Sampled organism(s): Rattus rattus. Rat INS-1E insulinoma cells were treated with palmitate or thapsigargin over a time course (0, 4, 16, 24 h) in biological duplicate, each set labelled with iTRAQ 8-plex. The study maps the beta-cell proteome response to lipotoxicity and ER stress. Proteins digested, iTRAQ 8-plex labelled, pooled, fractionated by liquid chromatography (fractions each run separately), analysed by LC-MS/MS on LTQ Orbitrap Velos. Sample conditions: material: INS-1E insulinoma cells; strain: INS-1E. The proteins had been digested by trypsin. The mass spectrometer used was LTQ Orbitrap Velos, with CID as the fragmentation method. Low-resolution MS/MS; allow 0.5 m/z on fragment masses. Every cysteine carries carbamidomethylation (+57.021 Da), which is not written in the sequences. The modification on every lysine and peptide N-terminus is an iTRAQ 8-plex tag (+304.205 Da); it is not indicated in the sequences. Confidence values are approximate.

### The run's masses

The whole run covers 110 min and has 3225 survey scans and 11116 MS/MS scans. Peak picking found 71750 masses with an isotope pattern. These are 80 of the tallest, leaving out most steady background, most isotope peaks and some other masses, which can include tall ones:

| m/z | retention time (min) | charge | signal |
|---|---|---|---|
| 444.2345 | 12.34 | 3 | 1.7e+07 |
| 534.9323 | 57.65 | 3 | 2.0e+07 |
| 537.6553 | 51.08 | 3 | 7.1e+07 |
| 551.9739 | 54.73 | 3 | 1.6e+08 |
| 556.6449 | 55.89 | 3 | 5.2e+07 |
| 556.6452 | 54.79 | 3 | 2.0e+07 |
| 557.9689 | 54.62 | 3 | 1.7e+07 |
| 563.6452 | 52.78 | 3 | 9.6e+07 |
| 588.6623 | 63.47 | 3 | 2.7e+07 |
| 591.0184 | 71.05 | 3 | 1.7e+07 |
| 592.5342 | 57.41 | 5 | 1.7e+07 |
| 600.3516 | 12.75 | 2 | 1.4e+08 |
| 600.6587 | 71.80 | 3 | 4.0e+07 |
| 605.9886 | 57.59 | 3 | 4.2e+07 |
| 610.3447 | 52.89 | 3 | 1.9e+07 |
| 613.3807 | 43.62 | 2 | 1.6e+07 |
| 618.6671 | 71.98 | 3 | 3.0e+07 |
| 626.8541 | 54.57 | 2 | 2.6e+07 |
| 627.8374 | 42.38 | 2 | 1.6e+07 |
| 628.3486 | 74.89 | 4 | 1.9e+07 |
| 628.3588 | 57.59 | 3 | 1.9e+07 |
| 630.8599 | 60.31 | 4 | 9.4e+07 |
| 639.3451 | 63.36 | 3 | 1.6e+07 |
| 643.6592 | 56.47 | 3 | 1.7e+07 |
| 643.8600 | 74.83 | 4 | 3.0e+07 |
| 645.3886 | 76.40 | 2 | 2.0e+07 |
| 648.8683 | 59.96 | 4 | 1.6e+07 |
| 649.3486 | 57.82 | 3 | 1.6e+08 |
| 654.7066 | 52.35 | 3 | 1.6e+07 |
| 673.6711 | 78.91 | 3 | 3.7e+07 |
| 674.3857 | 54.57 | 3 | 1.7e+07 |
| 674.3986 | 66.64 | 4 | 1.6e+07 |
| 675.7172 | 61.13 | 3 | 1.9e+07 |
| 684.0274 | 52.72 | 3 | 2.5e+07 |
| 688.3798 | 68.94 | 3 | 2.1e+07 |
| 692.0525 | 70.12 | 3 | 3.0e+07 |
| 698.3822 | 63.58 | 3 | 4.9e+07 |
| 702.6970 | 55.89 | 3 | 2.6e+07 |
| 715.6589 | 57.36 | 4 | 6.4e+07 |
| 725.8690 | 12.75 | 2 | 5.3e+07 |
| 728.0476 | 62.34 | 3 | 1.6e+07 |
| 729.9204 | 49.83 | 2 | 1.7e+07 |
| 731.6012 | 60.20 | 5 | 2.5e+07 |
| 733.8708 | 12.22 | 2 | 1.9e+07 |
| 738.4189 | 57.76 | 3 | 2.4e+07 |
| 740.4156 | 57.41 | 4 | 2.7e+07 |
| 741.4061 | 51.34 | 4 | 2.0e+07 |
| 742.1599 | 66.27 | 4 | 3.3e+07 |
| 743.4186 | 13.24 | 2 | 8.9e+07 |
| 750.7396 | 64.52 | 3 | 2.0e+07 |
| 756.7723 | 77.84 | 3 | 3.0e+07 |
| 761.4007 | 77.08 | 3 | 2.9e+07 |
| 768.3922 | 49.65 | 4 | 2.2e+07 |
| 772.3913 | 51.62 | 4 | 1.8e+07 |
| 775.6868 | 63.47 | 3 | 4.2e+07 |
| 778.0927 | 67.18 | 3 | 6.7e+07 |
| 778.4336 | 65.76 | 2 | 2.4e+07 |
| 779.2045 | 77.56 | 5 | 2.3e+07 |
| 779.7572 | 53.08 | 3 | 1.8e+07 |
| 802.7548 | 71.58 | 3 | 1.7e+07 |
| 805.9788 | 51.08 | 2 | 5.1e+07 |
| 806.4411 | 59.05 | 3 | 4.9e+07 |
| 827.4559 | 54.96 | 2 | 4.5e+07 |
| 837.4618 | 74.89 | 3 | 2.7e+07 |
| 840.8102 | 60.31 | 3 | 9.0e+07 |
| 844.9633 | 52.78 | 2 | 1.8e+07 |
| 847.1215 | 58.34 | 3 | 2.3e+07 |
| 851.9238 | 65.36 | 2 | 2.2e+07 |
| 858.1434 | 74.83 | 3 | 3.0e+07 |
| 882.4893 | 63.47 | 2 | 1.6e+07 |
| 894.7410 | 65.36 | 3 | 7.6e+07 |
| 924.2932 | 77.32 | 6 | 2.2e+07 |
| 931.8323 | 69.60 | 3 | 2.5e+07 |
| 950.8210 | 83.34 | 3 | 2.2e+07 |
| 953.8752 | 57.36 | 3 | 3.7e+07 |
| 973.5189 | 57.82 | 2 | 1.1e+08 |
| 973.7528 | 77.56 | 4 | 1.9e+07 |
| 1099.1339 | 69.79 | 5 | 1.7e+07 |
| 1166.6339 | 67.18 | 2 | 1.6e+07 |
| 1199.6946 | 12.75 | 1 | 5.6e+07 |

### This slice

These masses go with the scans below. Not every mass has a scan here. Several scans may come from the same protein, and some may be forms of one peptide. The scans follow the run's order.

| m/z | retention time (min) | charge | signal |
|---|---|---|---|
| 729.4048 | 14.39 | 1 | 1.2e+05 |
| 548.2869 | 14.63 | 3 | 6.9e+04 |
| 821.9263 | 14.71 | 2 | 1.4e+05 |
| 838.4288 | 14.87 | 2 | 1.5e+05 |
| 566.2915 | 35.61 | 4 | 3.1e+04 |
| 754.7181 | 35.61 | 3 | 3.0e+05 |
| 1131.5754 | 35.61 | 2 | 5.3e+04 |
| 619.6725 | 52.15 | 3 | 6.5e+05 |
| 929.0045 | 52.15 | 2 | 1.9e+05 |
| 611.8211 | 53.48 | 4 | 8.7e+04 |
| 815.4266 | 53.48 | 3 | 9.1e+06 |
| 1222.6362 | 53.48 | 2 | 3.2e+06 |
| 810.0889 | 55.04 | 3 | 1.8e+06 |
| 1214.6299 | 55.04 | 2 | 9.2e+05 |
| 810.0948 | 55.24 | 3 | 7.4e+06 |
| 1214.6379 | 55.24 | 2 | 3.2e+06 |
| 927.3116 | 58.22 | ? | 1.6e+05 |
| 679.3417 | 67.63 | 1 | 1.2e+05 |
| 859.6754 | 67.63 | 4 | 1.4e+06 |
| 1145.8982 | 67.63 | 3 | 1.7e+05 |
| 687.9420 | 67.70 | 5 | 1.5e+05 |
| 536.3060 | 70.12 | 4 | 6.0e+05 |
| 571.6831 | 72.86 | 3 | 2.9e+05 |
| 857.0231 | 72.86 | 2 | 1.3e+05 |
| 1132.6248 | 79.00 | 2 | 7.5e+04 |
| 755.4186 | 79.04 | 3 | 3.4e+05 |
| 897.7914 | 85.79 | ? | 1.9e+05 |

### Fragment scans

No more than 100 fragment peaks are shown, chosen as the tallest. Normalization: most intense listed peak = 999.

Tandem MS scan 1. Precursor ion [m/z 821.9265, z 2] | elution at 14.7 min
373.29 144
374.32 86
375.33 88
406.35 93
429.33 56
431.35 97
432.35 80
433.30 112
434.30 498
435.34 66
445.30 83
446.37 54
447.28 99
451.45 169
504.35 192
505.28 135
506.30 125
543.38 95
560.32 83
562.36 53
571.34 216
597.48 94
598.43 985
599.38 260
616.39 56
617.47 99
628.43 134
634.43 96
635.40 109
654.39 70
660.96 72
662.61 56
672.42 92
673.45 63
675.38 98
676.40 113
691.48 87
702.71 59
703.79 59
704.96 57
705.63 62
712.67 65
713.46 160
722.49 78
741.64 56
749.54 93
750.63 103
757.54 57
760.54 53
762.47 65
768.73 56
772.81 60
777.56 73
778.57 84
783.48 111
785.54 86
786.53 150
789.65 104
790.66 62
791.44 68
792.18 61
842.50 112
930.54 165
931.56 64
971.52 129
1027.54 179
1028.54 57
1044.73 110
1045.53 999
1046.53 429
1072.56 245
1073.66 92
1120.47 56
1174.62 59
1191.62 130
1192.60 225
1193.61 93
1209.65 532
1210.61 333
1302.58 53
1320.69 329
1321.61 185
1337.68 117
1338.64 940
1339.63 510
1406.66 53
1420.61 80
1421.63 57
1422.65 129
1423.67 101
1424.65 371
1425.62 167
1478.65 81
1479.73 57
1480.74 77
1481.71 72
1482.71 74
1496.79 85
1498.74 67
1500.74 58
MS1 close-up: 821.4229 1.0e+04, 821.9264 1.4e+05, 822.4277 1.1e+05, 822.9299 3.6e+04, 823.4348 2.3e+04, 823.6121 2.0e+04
ID: EHTEEDFK
P(correct): 99%
Source protein: Mitochondrial ribosomal protein L48 (Mrpl48, A0ABK0LPD6, Rattus norvegicus)
Peak assignments: 406.35 -> a1, 433.30 -> y1-H2O, 434.30 -> b1, 435.34 -> b1 M+1, 451.45 -> y1, 543.38 -> a2, 571.34 -> b2, 598.43 -> y2, 599.38 -> y2 M+1, 654.39 -> b3-H2O, 672.42 -> b3, 713.46 -> y3, 783.48 -> b4-H2O, 842.50 -> y4, 930.54 -> b5, 931.56 -> b5 M+1, 971.52 -> y5, 1027.54 -> b6-H2O, 1045.53 -> b6, 1046.53 -> b6 M+1, 1072.56 -> y6, 1073.66 -> y6 M+1, 1174.62 -> b7-H2O, 1191.62 -> y7-H2O, 1192.60 -> b7, 1193.61 -> b7 M+1, 1209.65 -> y7, 1210.61 -> y7 M+1

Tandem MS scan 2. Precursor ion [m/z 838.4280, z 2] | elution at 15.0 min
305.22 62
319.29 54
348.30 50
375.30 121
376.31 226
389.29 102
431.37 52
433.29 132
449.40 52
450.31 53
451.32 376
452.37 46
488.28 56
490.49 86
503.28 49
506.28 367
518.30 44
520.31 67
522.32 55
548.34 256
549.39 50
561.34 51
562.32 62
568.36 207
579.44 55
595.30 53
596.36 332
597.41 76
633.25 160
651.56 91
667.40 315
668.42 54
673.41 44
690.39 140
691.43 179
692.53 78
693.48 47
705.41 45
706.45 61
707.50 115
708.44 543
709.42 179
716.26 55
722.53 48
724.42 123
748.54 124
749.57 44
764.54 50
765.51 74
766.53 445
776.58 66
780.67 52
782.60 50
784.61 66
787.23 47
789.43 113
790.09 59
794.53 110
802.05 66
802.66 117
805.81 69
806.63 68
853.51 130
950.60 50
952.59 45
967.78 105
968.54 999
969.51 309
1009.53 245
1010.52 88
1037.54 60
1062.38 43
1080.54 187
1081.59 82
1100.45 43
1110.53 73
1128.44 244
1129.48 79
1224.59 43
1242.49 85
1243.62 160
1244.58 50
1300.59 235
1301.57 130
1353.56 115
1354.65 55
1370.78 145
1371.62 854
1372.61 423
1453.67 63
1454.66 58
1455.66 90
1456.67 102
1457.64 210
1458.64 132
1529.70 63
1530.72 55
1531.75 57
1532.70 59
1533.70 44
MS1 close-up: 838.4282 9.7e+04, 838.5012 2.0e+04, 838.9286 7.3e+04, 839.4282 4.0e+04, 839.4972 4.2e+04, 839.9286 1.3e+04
ID: AGYAGEDCPK
P(correct): 99%
Source protein: Actin-like protein 6A (Actl6a, Q4KM87, Rattus norvegicus)
Peak assignments: 348.30 -> a1, 376.31 -> b1, 433.29 -> b2, 451.32 -> y1, 452.37 -> y1 M+1, 548.34 -> y2, 549.39 -> y2 M+1, 568.36 -> a3, 596.36 -> b3, 597.41 -> b3 M+1, 667.40 -> b4, 668.42 -> b4 M+1, 690.39 -> y3-H2O, 691.43 -> y3-NH3, 692.53 -> y3-NH3 M+1, 706.45 -> b5-H2O, 708.44 -> y3, 709.42 -> y3 M+1, 724.42 -> b5, 853.51 -> b6, 950.60 -> b7-H2O, 952.59 -> y5, 968.54 -> b7, 969.51 -> b7 M+1, 1009.53 -> y6, 1010.52 -> y6 M+1, 1080.54 -> y7, 1081.59 -> y7 M+1, 1110.53 -> b8-H2O, 1128.44 -> b8, 1129.48 -> b8 M+1, 1243.62 -> y8, 1244.58 -> y8 M+1, 1300.59 -> y9, 1301.57 -> y9 M+1

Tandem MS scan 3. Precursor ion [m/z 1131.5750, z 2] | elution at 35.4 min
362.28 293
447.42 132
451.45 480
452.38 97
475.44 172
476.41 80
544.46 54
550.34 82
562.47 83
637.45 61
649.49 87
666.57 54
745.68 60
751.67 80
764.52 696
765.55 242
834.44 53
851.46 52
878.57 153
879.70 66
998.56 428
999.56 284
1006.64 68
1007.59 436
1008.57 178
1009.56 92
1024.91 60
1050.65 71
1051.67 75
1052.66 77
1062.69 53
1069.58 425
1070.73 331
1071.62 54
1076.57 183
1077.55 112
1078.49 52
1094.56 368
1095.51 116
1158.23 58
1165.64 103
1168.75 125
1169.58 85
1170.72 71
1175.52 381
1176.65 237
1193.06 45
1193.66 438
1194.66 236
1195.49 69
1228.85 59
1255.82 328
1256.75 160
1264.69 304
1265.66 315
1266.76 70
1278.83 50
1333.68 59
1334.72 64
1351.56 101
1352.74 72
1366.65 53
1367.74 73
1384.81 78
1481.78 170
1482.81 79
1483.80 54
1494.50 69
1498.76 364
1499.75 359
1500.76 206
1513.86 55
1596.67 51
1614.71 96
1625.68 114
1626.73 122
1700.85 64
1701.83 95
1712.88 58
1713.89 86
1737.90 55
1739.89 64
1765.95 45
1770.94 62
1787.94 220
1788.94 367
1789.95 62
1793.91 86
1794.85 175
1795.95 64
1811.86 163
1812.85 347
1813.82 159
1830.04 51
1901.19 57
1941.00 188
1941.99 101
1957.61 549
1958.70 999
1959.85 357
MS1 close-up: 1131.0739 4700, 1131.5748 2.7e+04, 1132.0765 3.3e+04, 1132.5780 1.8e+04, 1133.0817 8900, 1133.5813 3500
ID: GISSDNESVASCNSVK
P(correct): 99%
Source protein: Neuron navigator 2 (Nav2, A0ABK0KW69, Rattus norvegicus)
Peak assignments: 362.28 -> b1, 447.42 -> a2, 451.45 -> y1, 452.38 -> y1 M+1, 475.44 -> b2, 544.46 -> b3-H2O, 550.34 -> y2, 562.47 -> b3, 637.45 -> y3, 649.49 -> b4, 751.67 -> y4, 764.52 -> b5, 765.55 -> b5 M+1, 878.57 -> b6, 879.70 -> b6 M+1, 998.56 -> y6, 999.56 -> y6 M+1, 1007.59 -> b7, 1008.57 -> b7 M+1, 1051.67 -> y7-H2O, 1052.66 -> y7-NH3, 1069.58 -> y7, 1070.73 -> y7 M+1, 1076.57 -> b8-H2O, 1094.56 -> b8, 1095.51 -> b8 M+1, 1165.64 -> a9, 1168.75 -> y8, 1169.58 -> y8 M+1, 1193.66 -> b9, 1194.66 -> b9 M+1, 1255.82 -> y9, 1256.75 -> y9 M+1, 1264.69 -> b10, 1333.68 -> b11-H2O, 1334.72 -> b11-NH3, 1367.74 -> y10-NH3, 1384.81 -> y10, 1481.78 -> y11-NH3, 1482.81 -> y11-NH3 M+1, 1498.76 -> y11, 1499.75 -> y11 M+1, 1625.68 -> b13, 1626.73 -> b13 M+1, 1700.85 -> y13, 1712.88 -> b14, 1770.94 -> y14-NH3, 1787.94 -> y14, 1793.91 -> b15-H2O, 1794.85 -> b15-NH3, 1795.95 -> b15-NH3 M+1, 1811.86 -> b15

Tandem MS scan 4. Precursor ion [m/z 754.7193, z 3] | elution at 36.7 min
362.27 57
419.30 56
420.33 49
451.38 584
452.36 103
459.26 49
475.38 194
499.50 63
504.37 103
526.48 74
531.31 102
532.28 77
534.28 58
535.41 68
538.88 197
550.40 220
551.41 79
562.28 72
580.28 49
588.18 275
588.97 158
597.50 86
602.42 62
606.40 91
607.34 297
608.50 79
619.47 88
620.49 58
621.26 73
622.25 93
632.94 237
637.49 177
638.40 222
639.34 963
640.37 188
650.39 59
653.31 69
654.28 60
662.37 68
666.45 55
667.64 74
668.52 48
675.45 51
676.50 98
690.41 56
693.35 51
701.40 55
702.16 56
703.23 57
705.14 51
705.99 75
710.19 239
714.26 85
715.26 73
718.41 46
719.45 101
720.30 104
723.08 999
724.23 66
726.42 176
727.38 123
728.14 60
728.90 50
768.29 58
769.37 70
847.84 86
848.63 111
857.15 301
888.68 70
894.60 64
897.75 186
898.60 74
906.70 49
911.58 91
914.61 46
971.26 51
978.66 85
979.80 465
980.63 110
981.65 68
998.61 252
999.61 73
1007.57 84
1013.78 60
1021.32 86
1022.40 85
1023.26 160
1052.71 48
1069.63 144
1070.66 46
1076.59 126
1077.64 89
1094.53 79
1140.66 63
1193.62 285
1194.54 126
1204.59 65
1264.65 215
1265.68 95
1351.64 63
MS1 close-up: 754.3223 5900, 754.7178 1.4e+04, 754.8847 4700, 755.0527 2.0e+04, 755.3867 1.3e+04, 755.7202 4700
Same neutral mass as scan 3, in a different charge state. Recurring here: scan 3's b8, b9, b10, y1, y2, y3, y6 and y7.
ID: GISSDNESVASCNSVK
P(correct): 99%
Source protein: Neuron navigator 2 (Nav2, A0ABK0KW69, Rattus norvegicus)
Peak assignments: 362.27 -> b1, 451.38 -> y1, 452.36 -> y1 M+1, 475.38 -> b2, 538.88 -> b8-H2O++, 550.40 -> y2, 551.41 -> y2 M+1, 597.50 -> b9++, 619.47 -> y3-H2O or y9-H2O++, 632.94 -> b10++, 637.49 -> y3, 676.50 -> b11++, 857.15 -> b14++, 911.58 -> y5, 998.61 -> y6, 999.61 -> y6 M+1, 1007.57 -> b7, 1069.63 -> y7, 1070.66 -> y7 M+1, 1076.59 -> b8-H2O, 1077.64 -> b8-H2O M+1, 1094.53 -> b8, 1193.62 -> b9, 1194.54 -> b9 M+1, 1264.65 -> b10, 1265.68 -> b10 M+1, 1351.64 -> b11

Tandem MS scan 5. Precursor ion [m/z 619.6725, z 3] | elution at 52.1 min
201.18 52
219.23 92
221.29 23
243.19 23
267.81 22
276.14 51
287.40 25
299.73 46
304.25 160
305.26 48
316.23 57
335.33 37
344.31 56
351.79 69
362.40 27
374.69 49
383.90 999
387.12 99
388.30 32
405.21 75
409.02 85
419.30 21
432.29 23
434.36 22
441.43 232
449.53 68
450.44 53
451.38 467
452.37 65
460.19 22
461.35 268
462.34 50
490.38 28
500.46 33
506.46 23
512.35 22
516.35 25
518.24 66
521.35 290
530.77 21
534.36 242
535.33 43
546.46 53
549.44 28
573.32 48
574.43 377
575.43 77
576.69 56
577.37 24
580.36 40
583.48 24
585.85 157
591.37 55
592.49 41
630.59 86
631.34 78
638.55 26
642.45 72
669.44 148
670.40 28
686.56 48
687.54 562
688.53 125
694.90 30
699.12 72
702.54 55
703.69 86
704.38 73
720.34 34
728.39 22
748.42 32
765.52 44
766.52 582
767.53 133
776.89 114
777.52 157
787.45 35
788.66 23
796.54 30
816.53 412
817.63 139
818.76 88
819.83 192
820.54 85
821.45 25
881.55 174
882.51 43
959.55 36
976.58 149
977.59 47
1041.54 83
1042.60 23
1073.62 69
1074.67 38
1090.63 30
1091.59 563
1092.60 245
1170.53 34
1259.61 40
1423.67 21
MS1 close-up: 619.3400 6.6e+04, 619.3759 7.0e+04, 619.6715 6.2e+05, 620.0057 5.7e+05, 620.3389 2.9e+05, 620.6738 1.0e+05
ID: GVLIECDPAM[Oxidation]K
P(correct): 99%
Source protein: General transcription and DNA repair factor IIH subunit TFB5 (Gtf2h5, A6KP01, Rattus norvegicus)
Peak assignments: 299.73 -> y2++, 362.40 -> b1, 383.90 -> y4++, 409.02 -> b5++, 434.36 -> y1-NH3, 441.43 -> y5++, 451.38 -> y1, 452.37 -> y1 M+1, 461.35 -> b2, 462.34 -> b2 M+1, 521.35 -> y6++, 574.43 -> b3, 575.43 -> b3 M+1, 580.36 -> y2-H2O, 585.85 -> y7++ or b8-H2O++, 630.59 -> b9++, 642.45 -> y8++, 669.44 -> y3, 670.40 -> y3 M+1, 687.54 -> b4, 688.53 -> b4 M+1, 703.69 -> b10++, 766.52 -> y4, 767.53 -> y4 M+1, 816.53 -> b5, 817.63 -> b5 M+1, 881.55 -> y5, 882.51 -> y5 M+1, 976.58 -> b6, 977.59 -> b6 M+1, 1041.54 -> y6, 1042.60 -> y6 M+1, 1073.62 -> b7-H2O, 1074.67 -> b7-H2O M+1, 1091.59 -> b7, 1092.60 -> b7 M+1, 1170.53 -> y7, 1259.61 -> b9

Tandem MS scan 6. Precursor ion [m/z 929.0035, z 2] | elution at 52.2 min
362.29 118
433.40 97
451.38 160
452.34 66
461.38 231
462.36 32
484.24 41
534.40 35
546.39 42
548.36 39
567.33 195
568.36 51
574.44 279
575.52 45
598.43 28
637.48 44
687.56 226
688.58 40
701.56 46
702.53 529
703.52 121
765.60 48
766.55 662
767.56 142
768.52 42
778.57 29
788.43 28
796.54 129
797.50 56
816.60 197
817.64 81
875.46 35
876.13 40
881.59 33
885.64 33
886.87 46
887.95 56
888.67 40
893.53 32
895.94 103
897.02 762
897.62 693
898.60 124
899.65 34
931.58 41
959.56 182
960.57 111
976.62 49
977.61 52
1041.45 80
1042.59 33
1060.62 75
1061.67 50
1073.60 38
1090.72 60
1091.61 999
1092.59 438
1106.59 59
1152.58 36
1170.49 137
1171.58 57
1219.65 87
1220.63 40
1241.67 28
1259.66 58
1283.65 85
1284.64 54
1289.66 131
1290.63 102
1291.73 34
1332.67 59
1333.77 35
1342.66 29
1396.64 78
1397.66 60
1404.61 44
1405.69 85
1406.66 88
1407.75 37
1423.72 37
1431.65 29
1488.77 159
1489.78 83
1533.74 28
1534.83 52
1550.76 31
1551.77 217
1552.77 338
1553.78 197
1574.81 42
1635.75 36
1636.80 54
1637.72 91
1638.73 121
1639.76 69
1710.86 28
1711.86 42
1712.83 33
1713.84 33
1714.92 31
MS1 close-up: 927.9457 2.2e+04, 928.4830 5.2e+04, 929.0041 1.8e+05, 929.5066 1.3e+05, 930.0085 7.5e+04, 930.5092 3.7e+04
The same neutral mass as scan 5, in a different charge state and at about the same time. The peaks in common include scan 5's b6, b7, b9, y1, y4, y5, y6 and y7.
ID: GVLIECDPAM[Oxidation]K
P(correct): 99%
Source protein: General transcription and DNA repair factor IIH subunit TFB5 (Gtf2h5, A6KP01, Rattus norvegicus)
Peak assignments: 362.29 -> b1, 433.40 -> a2 or y1-H2O, 451.38 -> y1, 452.34 -> y1 M+1, 461.38 -> b2, 462.36 -> b2 M+1, 546.39 -> a3, 574.44 -> b3, 575.52 -> b3 M+1, 598.43 -> y2, 687.56 -> b4, 688.58 -> b4 M+1, 766.55 -> y4, 767.56 -> y4 M+1, 816.60 -> b5, 817.64 -> b5 M+1, 881.59 -> y5, 976.62 -> b6, 1041.45 -> y6, 1042.59 -> y6 M+1, 1073.60 -> b7-H2O, 1091.61 -> b7, 1092.59 -> b7 M+1, 1152.58 -> y7-H2O, 1170.49 -> y7, 1171.58 -> y7 M+1, 1241.67 -> b9-H2O, 1259.66 -> b9, 1283.65 -> y8, 1284.64 -> y8 M+1, 1406.66 -> b10, 1407.75 -> b10 M+1

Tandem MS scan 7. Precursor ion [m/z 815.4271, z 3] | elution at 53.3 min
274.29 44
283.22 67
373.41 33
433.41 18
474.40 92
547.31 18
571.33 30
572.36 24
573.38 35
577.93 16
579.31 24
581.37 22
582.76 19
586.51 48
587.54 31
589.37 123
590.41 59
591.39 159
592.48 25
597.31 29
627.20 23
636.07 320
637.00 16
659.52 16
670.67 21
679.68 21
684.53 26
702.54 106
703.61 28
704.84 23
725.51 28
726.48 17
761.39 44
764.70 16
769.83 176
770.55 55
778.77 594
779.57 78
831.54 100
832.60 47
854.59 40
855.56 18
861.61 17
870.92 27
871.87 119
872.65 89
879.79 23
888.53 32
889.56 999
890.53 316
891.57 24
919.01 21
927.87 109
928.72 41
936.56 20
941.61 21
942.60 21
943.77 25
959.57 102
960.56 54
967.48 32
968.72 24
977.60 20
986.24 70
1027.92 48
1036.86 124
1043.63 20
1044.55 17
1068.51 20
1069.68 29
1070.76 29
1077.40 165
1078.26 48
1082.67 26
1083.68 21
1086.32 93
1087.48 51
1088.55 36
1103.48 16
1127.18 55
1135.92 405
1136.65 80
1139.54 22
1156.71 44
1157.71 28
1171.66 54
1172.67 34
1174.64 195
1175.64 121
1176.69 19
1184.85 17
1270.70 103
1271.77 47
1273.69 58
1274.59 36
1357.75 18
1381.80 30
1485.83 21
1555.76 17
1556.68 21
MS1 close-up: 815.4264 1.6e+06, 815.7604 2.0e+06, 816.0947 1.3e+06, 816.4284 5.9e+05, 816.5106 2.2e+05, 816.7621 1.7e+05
ID: GAGTP[Oxidation]GQPGQVSQQELDTVVR
P(correct): 90%
Source protein: Protein ERGIC-53 (Lman1, Q62902, Rattus norvegicus)
Peak assignments: 274.29 -> y2, 373.41 -> y3, 474.40 -> y4, 571.33 -> y5-H2O, 573.38 -> b4-H2O, 586.51 -> b10++, 589.37 -> y5, 590.41 -> y5 M+1, 591.39 -> b4, 592.48 -> b4 M+1, 636.07 -> b11++, 684.53 -> y6-H2O, 702.54 -> y6, 703.61 -> y6 M+1, 761.39 -> b6, 769.83 -> y14-H2O++ or y14-NH3++, 778.77 -> y14++, 831.54 -> y7, 832.60 -> y7 M+1, 870.92 -> y16++, 871.87 -> b15++, 889.56 -> b7, 890.53 -> b7 M+1, 927.87 -> y17++, 941.61 -> y8-H2O, 959.57 -> y8, 960.56 -> y8 M+1, 986.24 -> b17++, 1036.86 -> b18++, 1043.63 -> b9, 1069.68 -> y9-H2O, 1077.40 -> b19-H2O++, 1086.32 -> b19++, 1135.92 -> b20++, 1171.66 -> b10, 1172.67 -> b10 M+1, 1174.64 -> y10, 1175.64 -> y10 M+1, 1270.70 -> b11, 1271.77 -> b11 M+1, 1273.69 -> y11, 1274.59 -> y11 M+1, 1357.75 -> b12, 1485.83 -> b13, 1555.76 -> y14

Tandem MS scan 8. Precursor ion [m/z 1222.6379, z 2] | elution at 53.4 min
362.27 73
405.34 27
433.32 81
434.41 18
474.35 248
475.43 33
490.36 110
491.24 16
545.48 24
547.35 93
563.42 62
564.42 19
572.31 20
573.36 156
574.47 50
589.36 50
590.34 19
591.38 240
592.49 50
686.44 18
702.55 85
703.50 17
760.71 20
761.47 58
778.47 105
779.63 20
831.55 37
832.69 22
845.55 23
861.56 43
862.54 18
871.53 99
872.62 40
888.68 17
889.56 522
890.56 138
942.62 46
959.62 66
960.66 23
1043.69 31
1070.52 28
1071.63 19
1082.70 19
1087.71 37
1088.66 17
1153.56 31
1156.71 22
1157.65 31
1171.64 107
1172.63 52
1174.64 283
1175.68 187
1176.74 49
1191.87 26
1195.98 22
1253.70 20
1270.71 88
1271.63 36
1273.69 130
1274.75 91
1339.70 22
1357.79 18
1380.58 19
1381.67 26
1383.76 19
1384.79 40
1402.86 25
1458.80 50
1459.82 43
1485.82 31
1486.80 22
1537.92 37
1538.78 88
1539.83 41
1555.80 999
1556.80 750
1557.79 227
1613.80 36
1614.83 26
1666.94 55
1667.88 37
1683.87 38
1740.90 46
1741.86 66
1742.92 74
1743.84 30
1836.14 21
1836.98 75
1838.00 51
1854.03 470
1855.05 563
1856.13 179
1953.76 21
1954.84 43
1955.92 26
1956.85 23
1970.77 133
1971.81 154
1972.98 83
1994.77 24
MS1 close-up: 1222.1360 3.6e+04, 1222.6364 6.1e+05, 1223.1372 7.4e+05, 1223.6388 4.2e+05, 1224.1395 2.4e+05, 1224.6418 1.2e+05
The same neutral mass as scan 7, in a different charge state and at about the same time. The peaks in common include that scan's y5, y6, y7, y8, y10, y11, y14 and y14++.
ID: GAGTP[Oxidation]GQPGQVSQQELDTVVR
P(correct): 90%
Source protein: Protein ERGIC-53 (Lman1, Q62902, Rattus norvegicus)
Peak assignments: 362.27 -> b1, 405.34 -> a2, 433.32 -> b2, 434.41 -> b2 M+1, 474.35 -> y4, 475.43 -> y4 M+1, 490.36 -> b3, 491.24 -> b3 M+1, 563.42 -> a4, 572.31 -> y5-NH3, 573.36 -> b4-H2O, 574.47 -> b4-H2O M+1, 589.36 -> y5, 590.34 -> y5 M+1, 591.38 -> b4, 592.49 -> b4 M+1, 686.44 -> b5-H2O, 702.55 -> y6, 703.50 -> y6 M+1, 761.47 -> b6, 778.47 -> y14++, 831.55 -> y7, 832.69 -> y7 M+1, 861.56 -> a7, 871.53 -> b7-H2O, 889.56 -> b7, 890.56 -> b7 M+1, 942.62 -> y8-NH3, 959.62 -> y8, 960.66 -> y8 M+1, 1043.69 -> b9, 1070.52 -> y9-NH3, 1071.63 -> y9-NH3 M+1, 1087.71 -> y9, 1088.66 -> y9 M+1, 1153.56 -> b10-H2O, 1156.71 -> y10-H2O, 1157.65 -> y10-NH3, 1171.64 -> b10, 1172.63 -> b10 M+1, 1174.64 -> y10, 1175.68 -> y10 M+1, 1253.70 -> b11-NH3, 1270.71 -> b11, 1271.63 -> b11 M+1, 1273.69 -> y11, 1274.75 -> y11 M+1, 1339.70 -> b12-H2O, 1357.79 -> b12, 1383.76 -> y12-H2O, 1384.79 -> y12-NH3, 1458.80 -> y13, 1459.82 -> y13 M+1, 1485.82 -> b13, 1486.80 -> b13 M+1, 1537.92 -> y14-H2O, 1538.78 -> y14-NH3, 1539.83 -> y14-NH3 M+1, 1555.80 -> y14, 1556.80 -> y14 M+1, 1613.80 -> b14, 1614.83 -> b14 M+1, 1666.94 -> y15-NH3, 1667.88 -> y15-NH3 M+1, 1683.87 -> y15, 1740.90 -> y16, 1742.92 -> b15, 1743.84 -> b15 M+1, 1836.98 -> y17-NH3, 1854.03 -> y17, 1855.05 -> y17 M+1

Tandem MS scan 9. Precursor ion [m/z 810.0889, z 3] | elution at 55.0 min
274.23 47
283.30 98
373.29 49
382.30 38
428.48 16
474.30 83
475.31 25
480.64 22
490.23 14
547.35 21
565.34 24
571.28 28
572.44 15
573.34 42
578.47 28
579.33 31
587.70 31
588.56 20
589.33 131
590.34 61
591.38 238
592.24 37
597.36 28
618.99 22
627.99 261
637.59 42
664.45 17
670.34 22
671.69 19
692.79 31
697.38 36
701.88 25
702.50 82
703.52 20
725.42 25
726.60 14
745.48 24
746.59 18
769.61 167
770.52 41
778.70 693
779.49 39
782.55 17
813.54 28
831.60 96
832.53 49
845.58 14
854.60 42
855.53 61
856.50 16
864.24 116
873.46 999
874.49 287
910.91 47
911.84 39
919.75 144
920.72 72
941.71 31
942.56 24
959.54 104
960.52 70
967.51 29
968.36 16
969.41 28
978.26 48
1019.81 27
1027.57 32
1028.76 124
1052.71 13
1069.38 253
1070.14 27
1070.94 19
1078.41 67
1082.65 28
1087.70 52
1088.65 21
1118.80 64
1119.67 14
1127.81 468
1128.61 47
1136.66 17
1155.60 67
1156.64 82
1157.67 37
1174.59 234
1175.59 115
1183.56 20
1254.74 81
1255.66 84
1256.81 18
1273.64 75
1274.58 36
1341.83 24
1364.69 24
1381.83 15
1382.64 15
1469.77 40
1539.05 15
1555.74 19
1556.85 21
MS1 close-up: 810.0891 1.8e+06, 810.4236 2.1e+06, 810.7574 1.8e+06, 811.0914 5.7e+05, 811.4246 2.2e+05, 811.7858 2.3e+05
Compared with scan 7, this peptide measures about 16.01 Da lighter. Recurring here: that scan's y4, y5, y6, y7, y8, y10, y11 and y14++. Moved by the same mass, divided by the ion's charge: that scan's b6 to 745.48, b7 to 873.46, b9 to 1027.57, b10 to 1155.60, b10++ to 578.47.
ID: GAGTPGQPGQVSQQELDTVVR
P(correct): 90%
Source protein: Protein ERGIC-53 (Lman1, Q62902, Rattus norvegicus)
Peak assignments: 274.23 -> y2, 373.29 -> y3, 474.30 -> y4, 475.31 -> y4 M+1, 571.28 -> y5-H2O, 573.34 -> b4-H2O, 578.47 -> b10++, 589.33 -> y5, 590.34 -> y5 M+1, 591.38 -> b4, 592.24 -> b4 M+1, 627.99 -> b11++, 637.59 -> y11++, 670.34 -> b5-H2O, 702.50 -> y6, 703.52 -> y6 M+1, 745.48 -> b6, 769.61 -> y14-H2O++, 778.70 -> y14++, 813.54 -> y7-H2O, 831.60 -> y7, 832.53 -> y7 M+1, 864.24 -> b15++, 873.46 -> b7, 874.49 -> b7 M+1, 919.75 -> y17++, 959.54 -> y8, 960.52 -> y8 M+1, 1027.57 -> b9, 1028.76 -> b18++, 1087.70 -> y9, 1088.65 -> y9 M+1, 1127.81 -> b20++, 1155.60 -> b10, 1156.64 -> y10-H2O, 1157.67 -> y10-H2O M+1, 1174.59 -> y10, 1175.59 -> y10 M+1, 1254.74 -> b11, 1255.66 -> y11-H2O, 1256.81 -> y11-H2O M+1, 1273.64 -> y11, 1274.58 -> y11 M+1, 1341.83 -> b12, 1469.77 -> b13

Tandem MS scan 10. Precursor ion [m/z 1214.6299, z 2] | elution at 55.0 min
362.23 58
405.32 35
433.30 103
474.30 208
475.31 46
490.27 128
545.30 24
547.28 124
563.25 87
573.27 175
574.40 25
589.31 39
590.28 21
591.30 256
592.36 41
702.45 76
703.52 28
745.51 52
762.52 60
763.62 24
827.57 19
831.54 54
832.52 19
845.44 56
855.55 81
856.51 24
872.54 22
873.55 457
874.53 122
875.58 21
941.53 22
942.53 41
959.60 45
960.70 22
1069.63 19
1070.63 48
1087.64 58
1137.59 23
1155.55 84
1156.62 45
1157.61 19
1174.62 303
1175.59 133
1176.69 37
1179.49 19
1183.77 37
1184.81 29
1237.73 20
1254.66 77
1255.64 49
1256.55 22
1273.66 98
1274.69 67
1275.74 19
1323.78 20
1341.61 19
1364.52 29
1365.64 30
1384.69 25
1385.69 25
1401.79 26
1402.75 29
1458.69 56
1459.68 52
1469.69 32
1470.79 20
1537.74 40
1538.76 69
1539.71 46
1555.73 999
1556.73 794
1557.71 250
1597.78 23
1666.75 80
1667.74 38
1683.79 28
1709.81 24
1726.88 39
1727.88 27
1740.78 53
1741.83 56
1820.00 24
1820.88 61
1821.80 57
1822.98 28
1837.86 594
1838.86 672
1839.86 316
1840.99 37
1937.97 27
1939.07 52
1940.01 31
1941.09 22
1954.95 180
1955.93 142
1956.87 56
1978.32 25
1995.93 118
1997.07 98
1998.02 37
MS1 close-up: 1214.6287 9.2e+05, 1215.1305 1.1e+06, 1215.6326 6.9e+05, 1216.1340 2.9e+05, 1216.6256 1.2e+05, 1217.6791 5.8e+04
Same neutral mass as scan 9, in a different charge state and at about the same time. Shared peaks include that scan's y4, y5, y6, y7, y8, y9, y10 and y11.
ID: GAGTPGQPGQVSQQELDTVVR
P(correct): 90%
Source protein: Protein ERGIC-53 (Lman1, Q62902, Rattus norvegicus)
Peak assignments: 362.23 -> b1, 405.32 -> a2, 433.30 -> b2, 474.30 -> y4, 475.31 -> y4 M+1, 490.27 -> b3, 563.25 -> a4, 573.27 -> b4-H2O, 574.40 -> b4-H2O M+1, 589.31 -> y5, 591.30 -> b4, 592.36 -> b4 M+1, 702.45 -> y6, 703.52 -> y6 M+1, 745.51 -> b6, 831.54 -> y7, 832.52 -> y7 M+1, 845.44 -> a7, 855.55 -> b7-H2O, 873.55 -> b7, 874.53 -> b7 M+1, 941.53 -> y8-H2O, 959.60 -> y8, 960.70 -> y8 M+1, 1069.63 -> y9-H2O, 1087.64 -> y9, 1137.59 -> b10-H2O, 1155.55 -> b10, 1174.62 -> y10, 1175.59 -> y10 M+1, 1254.66 -> b11, 1273.66 -> y11, 1274.69 -> y11 M+1, 1323.78 -> b12-H2O, 1341.61 -> b12, 1384.69 -> y12-NH3, 1385.69 -> y12-NH3 M+1, 1401.79 -> y12, 1458.69 -> y13, 1459.68 -> y13 M+1, 1469.69 -> b13, 1470.79 -> b13 M+1, 1537.74 -> y14-H2O, 1538.76 -> y14-NH3, 1539.71 -> y14-NH3 M+1, 1555.73 -> y14, 1556.73 -> y14 M+1, 1597.78 -> b14, 1666.75 -> y15-NH3, 1667.74 -> y15-NH3 M+1, 1683.79 -> y15, 1709.81 -> b15-NH3, 1726.88 -> b15, 1727.88 -> b15 M+1, 1740.78 -> y16, 1741.83 -> y16 M+1, 1820.00 -> y17-H2O, 1820.88 -> y17-NH3, 1821.80 -> y17-NH3 M+1, 1837.86 -> y17, 1838.86 -> y17 M+1, 1937.97 -> b17-NH3, 1939.07 -> y18, 1940.01 -> y18 M+1, 1954.95 -> b17, 1955.93 -> b17 M+1, 1995.93 -> y19, 1997.07 -> y19 M+1

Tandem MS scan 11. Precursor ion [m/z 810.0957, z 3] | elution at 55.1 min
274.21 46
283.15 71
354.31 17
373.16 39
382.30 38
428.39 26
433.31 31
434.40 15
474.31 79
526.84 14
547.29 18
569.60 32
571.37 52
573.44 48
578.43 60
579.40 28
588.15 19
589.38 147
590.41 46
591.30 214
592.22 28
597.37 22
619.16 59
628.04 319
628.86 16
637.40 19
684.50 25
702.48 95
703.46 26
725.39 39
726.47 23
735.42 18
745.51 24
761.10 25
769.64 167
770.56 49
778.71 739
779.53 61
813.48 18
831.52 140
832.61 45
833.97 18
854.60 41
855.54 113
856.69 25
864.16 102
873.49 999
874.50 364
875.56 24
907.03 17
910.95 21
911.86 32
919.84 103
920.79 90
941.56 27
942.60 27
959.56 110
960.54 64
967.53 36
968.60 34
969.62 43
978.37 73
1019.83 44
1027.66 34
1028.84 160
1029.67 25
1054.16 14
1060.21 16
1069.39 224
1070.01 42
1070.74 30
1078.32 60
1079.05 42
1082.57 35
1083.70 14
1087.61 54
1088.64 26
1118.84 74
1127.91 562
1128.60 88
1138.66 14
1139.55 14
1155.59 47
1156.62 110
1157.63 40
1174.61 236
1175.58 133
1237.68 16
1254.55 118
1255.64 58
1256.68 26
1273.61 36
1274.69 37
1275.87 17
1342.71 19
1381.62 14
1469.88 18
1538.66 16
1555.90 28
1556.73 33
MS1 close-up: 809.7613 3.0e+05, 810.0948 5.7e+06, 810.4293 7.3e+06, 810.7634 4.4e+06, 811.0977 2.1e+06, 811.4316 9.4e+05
The same neutral mass as scan 10, in a different charge state and at about the same time. Recurring here: scan 10's y5, y6, y7, y8, y9, y10, y11 and y14.
ID: GAGTPGQPGQVSQQELDTVVR
P(correct): 99%
Source protein: Protein ERGIC-53 (Lman1, Q62902, Rattus norvegicus)
Peak assignments: 274.21 -> y2, 433.31 -> b2, 474.31 -> y4, 571.37 -> y5-H2O, 573.44 -> b4-H2O, 578.43 -> b10++, 589.38 -> y5, 590.41 -> y5 M+1, 591.30 -> b4, 592.22 -> b4 M+1, 628.04 -> b11++, 684.50 -> y6-H2O, 702.48 -> y6, 703.46 -> y6 M+1, 745.51 -> b6, 769.64 -> y14-H2O++, 778.71 -> y14++, 831.52 -> y7, 832.61 -> y7 M+1, 864.16 -> b15++, 873.49 -> b7, 874.50 -> b7 M+1, 919.84 -> y17++, 941.56 -> y8-H2O, 959.56 -> y8, 960.54 -> y8 M+1, 1027.66 -> b9, 1028.84 -> b18++, 1087.61 -> y9, 1088.64 -> y9 M+1, 1127.91 -> b20++, 1155.59 -> b10, 1156.62 -> y10-H2O, 1174.61 -> y10, 1175.58 -> y10 M+1, 1254.55 -> b11, 1273.61 -> y11, 1555.90 -> y14, 1556.73 -> y14 M+1

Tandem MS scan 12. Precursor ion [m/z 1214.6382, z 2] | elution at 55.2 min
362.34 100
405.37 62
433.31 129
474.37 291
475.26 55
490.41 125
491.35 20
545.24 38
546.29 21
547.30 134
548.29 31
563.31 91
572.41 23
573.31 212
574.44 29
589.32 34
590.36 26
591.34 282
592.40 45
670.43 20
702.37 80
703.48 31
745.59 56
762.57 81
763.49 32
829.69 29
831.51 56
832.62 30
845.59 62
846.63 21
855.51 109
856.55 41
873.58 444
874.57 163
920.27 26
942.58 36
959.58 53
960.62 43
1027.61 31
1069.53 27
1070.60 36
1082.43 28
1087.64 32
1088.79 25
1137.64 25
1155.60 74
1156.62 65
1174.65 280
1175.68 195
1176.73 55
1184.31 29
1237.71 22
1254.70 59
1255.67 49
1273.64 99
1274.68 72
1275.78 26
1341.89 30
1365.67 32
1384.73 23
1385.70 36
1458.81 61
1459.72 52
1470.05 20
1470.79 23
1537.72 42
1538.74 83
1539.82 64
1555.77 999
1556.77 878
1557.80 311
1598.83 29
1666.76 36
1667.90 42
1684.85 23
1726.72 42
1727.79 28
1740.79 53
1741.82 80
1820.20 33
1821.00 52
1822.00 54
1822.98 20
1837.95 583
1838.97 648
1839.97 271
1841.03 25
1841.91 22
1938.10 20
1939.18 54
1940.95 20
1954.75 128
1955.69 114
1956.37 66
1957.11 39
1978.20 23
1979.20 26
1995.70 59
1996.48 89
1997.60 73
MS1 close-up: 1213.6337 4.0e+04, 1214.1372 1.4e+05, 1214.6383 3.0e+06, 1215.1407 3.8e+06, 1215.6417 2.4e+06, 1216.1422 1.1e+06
Same neutral mass as scan 11, at another charge and at about the same time. Recurring here: that scan's y5, y6, y7, y8, y9, y10, y11 and y14.
ID: GAGTPGQPGQVSQQELDTVVR
P(correct): 99%
Source protein: Protein ERGIC-53 (Lman1, Q62902, Rattus norvegicus)
Peak assignments: 362.34 -> b1, 405.37 -> a2, 433.31 -> b2, 474.37 -> y4, 475.26 -> y4 M+1, 490.41 -> b3, 491.35 -> b3 M+1, 563.31 -> a4, 572.41 -> y5-NH3, 573.31 -> b4-H2O, 574.44 -> b4-H2O M+1, 589.32 -> y5, 591.34 -> b4, 592.40 -> b4 M+1, 670.43 -> b5-H2O, 702.37 -> y6, 703.48 -> y6 M+1, 745.59 -> b6, 831.51 -> y7, 832.62 -> y7 M+1, 845.59 -> a7, 855.51 -> b7-H2O, 873.58 -> b7, 874.57 -> b7 M+1, 959.58 -> y8, 1027.61 -> b9, 1069.53 -> y9-H2O, 1070.60 -> y9-NH3, 1087.64 -> y9, 1088.79 -> y9 M+1, 1137.64 -> b10-H2O, 1155.60 -> b10, 1174.65 -> y10, 1175.68 -> y10 M+1, 1237.71 -> b11-NH3, 1254.70 -> b11, 1273.64 -> y11, 1274.68 -> y11 M+1, 1341.89 -> b12, 1384.73 -> y12-NH3, 1458.81 -> y13, 1459.72 -> y13 M+1, 1538.74 -> y14-NH3, 1539.82 -> y14-NH3 M+1, 1555.77 -> y14, 1556.77 -> y14 M+1, 1726.72 -> b15, 1727.79 -> b15 M+1, 1740.79 -> y16, 1821.00 -> y17-NH3, 1837.95 -> y17, 1838.97 -> y17 M+1, 1938.10 -> b17-NH3, 1939.18 -> y18, 1954.75 -> b17, 1955.69 -> b17 M+1

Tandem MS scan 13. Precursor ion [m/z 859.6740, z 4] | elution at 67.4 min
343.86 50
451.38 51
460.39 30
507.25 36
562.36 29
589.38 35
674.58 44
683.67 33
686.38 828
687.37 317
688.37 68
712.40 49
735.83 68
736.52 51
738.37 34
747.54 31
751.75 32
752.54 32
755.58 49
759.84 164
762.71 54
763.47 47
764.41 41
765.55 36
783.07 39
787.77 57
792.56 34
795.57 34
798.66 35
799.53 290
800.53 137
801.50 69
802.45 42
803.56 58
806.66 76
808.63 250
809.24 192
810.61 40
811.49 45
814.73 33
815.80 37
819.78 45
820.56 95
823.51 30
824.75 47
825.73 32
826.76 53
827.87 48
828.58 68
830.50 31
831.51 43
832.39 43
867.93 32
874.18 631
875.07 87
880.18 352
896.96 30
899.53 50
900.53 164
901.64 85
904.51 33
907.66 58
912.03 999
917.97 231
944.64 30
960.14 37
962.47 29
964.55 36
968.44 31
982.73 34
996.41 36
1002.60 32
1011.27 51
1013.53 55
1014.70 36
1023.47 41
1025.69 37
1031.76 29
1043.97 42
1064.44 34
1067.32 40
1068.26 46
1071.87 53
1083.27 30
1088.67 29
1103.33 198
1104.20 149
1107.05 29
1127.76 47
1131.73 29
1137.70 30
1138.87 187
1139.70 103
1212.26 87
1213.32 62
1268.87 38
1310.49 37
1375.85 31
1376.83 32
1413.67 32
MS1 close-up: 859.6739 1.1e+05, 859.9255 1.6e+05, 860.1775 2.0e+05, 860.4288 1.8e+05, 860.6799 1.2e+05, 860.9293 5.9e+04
ID: HAIGSNEYGEM[Oxidation]EPERLAAM[Oxidation]LTLPEDVAR
P(correct): 99%
Source protein: [Pyruvate dehydrogenase [acetyl-transferring]]-phosphatase 2, mitochondrial (Pdp2, O88484, Rattus norvegicus)
Peak assignments: 460.39 -> y4, 589.38 -> y5, 686.38 -> y6, 687.37 -> y6 M+1, 759.84 -> b18+++, 799.53 -> y7, 800.53 -> y7 M+1, 808.63 -> y21+++ or b19+++, 880.18 -> b21+++, 900.53 -> y8, 901.64 -> y8 M+1, 1103.33 -> b17++, 1138.87 -> b18++, 1212.26 -> b19++ or y21++

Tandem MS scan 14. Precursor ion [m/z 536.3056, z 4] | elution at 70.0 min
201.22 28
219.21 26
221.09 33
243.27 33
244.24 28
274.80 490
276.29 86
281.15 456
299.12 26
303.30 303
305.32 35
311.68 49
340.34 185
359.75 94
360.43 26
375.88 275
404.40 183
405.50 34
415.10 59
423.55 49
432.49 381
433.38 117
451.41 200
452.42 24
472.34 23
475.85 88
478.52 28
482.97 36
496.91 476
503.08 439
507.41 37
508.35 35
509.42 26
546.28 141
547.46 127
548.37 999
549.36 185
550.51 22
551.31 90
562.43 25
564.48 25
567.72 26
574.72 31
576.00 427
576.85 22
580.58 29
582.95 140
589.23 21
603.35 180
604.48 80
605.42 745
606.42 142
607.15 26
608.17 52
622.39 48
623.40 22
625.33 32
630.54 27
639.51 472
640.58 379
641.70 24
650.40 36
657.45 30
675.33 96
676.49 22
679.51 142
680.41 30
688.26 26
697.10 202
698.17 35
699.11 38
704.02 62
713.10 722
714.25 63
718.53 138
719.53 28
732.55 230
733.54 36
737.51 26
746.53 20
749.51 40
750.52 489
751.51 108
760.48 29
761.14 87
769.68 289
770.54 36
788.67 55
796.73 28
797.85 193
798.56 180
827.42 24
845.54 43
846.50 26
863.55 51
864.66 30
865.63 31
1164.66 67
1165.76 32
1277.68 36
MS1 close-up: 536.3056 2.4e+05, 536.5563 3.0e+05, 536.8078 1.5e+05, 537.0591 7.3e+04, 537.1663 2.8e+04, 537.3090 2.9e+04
ID: VM[Oxidation]AGALEGDIFIGPK
P(correct): 80%
Alternatives: VM[Oxidation]AGALEGDLFIGPK (20%)
Source protein: Alpha-centractin (Actr1a, P85515, Rattus norvegicus)
Peak assignments (top candidate): 274.80 -> y2++, 276.29 -> b2++, 303.30 -> y3++, 340.34 -> b4++, 359.75 -> y4++, 375.88 -> b5++, 404.40 -> b1, 405.50 -> b1 M+1, 432.49 -> b6++, 451.41 -> y1, 452.42 -> y1 M+1, 496.91 -> b7++, 548.37 -> y2, 549.36 -> y2 M+1, 551.31 -> b2, 576.00 -> y8++, 582.95 -> b9++, 605.42 -> y3, 606.42 -> y3 M+1, 622.39 -> b3, 623.40 -> b3 M+1, 639.51 -> b10++, 679.51 -> b4, 680.41 -> b4 M+1, 697.10 -> y10++, 713.10 -> b11++, 718.53 -> y4, 719.53 -> y4 M+1, 732.55 -> y11++ or b5-H2O, 750.52 -> b5, 751.51 -> b5 M+1, 761.14 -> y12++, 769.68 -> b12++, 796.73 -> y13++, 797.85 -> b13++, 845.54 -> b6-H2O, 863.55 -> b6, 864.66 -> b6 M+1, 865.63 -> y5, 1164.66 -> b9, 1165.76 -> b9 M+1, 1277.68 -> b10

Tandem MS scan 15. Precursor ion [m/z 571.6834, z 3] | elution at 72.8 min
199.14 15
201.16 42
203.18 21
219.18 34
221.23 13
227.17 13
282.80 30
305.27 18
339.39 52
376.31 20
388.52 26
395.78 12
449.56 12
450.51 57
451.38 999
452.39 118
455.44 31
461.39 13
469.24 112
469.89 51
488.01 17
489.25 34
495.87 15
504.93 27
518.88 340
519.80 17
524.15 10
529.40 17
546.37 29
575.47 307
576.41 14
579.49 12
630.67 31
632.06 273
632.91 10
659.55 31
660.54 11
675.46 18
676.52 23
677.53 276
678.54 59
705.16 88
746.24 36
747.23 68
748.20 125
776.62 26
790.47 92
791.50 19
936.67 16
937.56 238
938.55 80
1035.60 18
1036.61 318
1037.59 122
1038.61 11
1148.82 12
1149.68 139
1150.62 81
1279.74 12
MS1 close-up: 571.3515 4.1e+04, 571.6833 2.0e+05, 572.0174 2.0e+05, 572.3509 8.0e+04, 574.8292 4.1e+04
ID: AIGEDFVLLK
P(correct): 99%
Source protein: non-specific serine/threonine protein kinase (Mink1, F1LN69, Rattus norvegicus)
Peak assignments: 282.80 -> y2++, 339.39 -> y3++, 376.31 -> b1, 451.38 -> y1, 452.39 -> y1 M+1, 469.24 -> b6++, 489.25 -> b2, 518.88 -> b7++, 546.37 -> b3, 575.47 -> b8++, 632.06 -> b9++, 659.55 -> y3-H2O, 660.54 -> y3-H2O M+1, 675.46 -> b4, 677.53 -> y3, 678.54 -> y3 M+1, 776.62 -> y4, 790.47 -> b5, 791.50 -> b5 M+1, 937.56 -> b6, 938.55 -> b6 M+1, 1036.61 -> b7, 1037.59 -> b7 M+1, 1149.68 -> b8, 1150.62 -> b8 M+1

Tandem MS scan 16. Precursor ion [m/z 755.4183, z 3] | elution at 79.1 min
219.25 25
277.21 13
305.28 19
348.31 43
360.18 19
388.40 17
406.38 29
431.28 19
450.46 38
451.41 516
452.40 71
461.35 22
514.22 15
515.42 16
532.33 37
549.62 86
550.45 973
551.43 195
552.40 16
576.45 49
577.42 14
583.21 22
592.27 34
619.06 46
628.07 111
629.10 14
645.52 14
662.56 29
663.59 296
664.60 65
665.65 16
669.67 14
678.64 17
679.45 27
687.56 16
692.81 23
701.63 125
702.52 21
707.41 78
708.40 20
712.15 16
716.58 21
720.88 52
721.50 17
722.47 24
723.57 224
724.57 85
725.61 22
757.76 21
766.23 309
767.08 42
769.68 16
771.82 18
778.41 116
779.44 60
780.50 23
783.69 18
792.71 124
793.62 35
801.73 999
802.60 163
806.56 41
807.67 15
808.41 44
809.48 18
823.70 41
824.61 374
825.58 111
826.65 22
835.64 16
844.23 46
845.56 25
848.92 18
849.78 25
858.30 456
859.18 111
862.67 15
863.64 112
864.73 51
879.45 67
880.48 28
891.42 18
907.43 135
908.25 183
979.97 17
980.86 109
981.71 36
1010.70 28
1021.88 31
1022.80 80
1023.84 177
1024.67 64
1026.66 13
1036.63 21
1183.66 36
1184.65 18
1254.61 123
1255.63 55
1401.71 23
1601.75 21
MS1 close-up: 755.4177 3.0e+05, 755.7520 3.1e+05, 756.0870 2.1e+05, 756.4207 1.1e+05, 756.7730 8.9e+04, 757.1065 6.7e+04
ID: TGLFTPDM[Oxidation]AFEAIVK
P(correct): 99%
Source protein: Isoform 2 of Dynamin-2 (Dnm2, P39052-2, Rattus norvegicus) (or a close relative)
Peak assignments: 406.38 -> b1, 451.41 -> y1, 452.40 -> y1 M+1, 550.45 -> y2, 551.43 -> y2 M+1, 576.45 -> b3, 577.42 -> b3 M+1, 619.06 -> b9-H2O++, 628.07 -> b9++, 663.59 -> y3, 664.60 -> y3 M+1, 701.63 -> b10++, 716.58 -> y4-H2O, 720.88 -> y10++, 723.57 -> b4, 724.57 -> b4 M+1, 766.23 -> b11++, 792.71 -> b12-H2O++, 801.73 -> b12++, 806.56 -> b5-H2O, 807.67 -> b5-H2O M+1, 824.61 -> b5, 825.58 -> b5 M+1, 858.30 -> b13++, 863.64 -> y5, 864.73 -> y5 M+1, 907.43 -> b14++, 1010.70 -> y6, 1036.63 -> b7, 1183.66 -> b8, 1184.65 -> b8 M+1, 1254.61 -> b9, 1255.63 -> b9 M+1, 1401.71 -> b10, 1601.75 -> b12

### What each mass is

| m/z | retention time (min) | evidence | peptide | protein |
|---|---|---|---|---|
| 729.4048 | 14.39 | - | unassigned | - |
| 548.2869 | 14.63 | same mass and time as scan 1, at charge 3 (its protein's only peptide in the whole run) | EHTEEDFK | Mrpl48 (rests on one peptide) |
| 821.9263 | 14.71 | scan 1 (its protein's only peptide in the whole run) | EHTEEDFK | Mrpl48 (rests on one peptide) |
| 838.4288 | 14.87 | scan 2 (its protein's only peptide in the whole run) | AGYAGEDCPK | Actl6a (rests on one peptide) |
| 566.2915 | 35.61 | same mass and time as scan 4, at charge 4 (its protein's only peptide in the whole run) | GISSDNESVASCNSVK | Nav2 (rests on one peptide) |
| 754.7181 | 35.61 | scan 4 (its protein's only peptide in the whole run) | GISSDNESVASCNSVK | Nav2 (rests on one peptide) |
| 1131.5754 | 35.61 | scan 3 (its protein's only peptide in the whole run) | GISSDNESVASCNSVK | Nav2 (rests on one peptide) |
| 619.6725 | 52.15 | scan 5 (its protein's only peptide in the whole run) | GVLIECDPAM[Oxidation]K | Gtf2h5 (rests on one peptide) |
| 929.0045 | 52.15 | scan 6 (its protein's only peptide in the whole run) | GVLIECDPAM[Oxidation]K | Gtf2h5 (rests on one peptide) |
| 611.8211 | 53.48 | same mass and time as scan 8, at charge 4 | GAGTP[Oxidation]GQPGQVSQQELDTVVR | Lman1 |
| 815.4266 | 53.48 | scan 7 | GAGTP[Oxidation]GQPGQVSQQELDTVVR | Lman1 |
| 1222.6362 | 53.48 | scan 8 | GAGTP[Oxidation]GQPGQVSQQELDTVVR | Lman1 |
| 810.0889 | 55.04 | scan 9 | GAGTPGQPGQVSQQELDTVVR | Lman1 |
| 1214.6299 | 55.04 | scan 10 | GAGTPGQPGQVSQQELDTVVR | Lman1 |
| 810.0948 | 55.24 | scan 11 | GAGTPGQPGQVSQQELDTVVR | Lman1 |
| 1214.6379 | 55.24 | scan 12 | GAGTPGQPGQVSQQELDTVVR | Lman1 |
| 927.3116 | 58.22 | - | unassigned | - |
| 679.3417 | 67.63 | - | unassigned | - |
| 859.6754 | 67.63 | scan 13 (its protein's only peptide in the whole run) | HAIGSNEYGEM[Oxidation]EPERLAAM[Oxidation]LTLPEDVAR | Pdp2 (rests on one peptide) |
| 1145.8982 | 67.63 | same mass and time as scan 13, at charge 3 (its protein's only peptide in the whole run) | HAIGSNEYGEM[Oxidation]EPERLAAM[Oxidation]LTLPEDVAR | Pdp2 (rests on one peptide) |
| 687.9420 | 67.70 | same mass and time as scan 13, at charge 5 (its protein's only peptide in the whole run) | HAIGSNEYGEM[Oxidation]EPERLAAM[Oxidation]LTLPEDVAR | Pdp2 (rests on one peptide) |
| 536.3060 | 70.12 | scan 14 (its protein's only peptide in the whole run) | VM[Oxidation]AGALEGDIFIGPK (I or L uncertain) | Actr1a (rests on one peptide) |
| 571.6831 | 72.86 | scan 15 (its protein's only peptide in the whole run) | AIGEDFVLLK | Mink1 (rests on one peptide) |
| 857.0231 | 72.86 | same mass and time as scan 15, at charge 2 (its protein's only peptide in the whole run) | AIGEDFVLLK | Mink1 (rests on one peptide) |
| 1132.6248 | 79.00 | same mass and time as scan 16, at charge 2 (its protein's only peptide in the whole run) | TGLFTPDM[Oxidation]AFEAIVK | Dnm2 (or a close relative) (rests on one peptide) |
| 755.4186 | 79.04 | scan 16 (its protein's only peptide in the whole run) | TGLFTPDM[Oxidation]AFEAIVK | Dnm2 (or a close relative) (rests on one peptide) |
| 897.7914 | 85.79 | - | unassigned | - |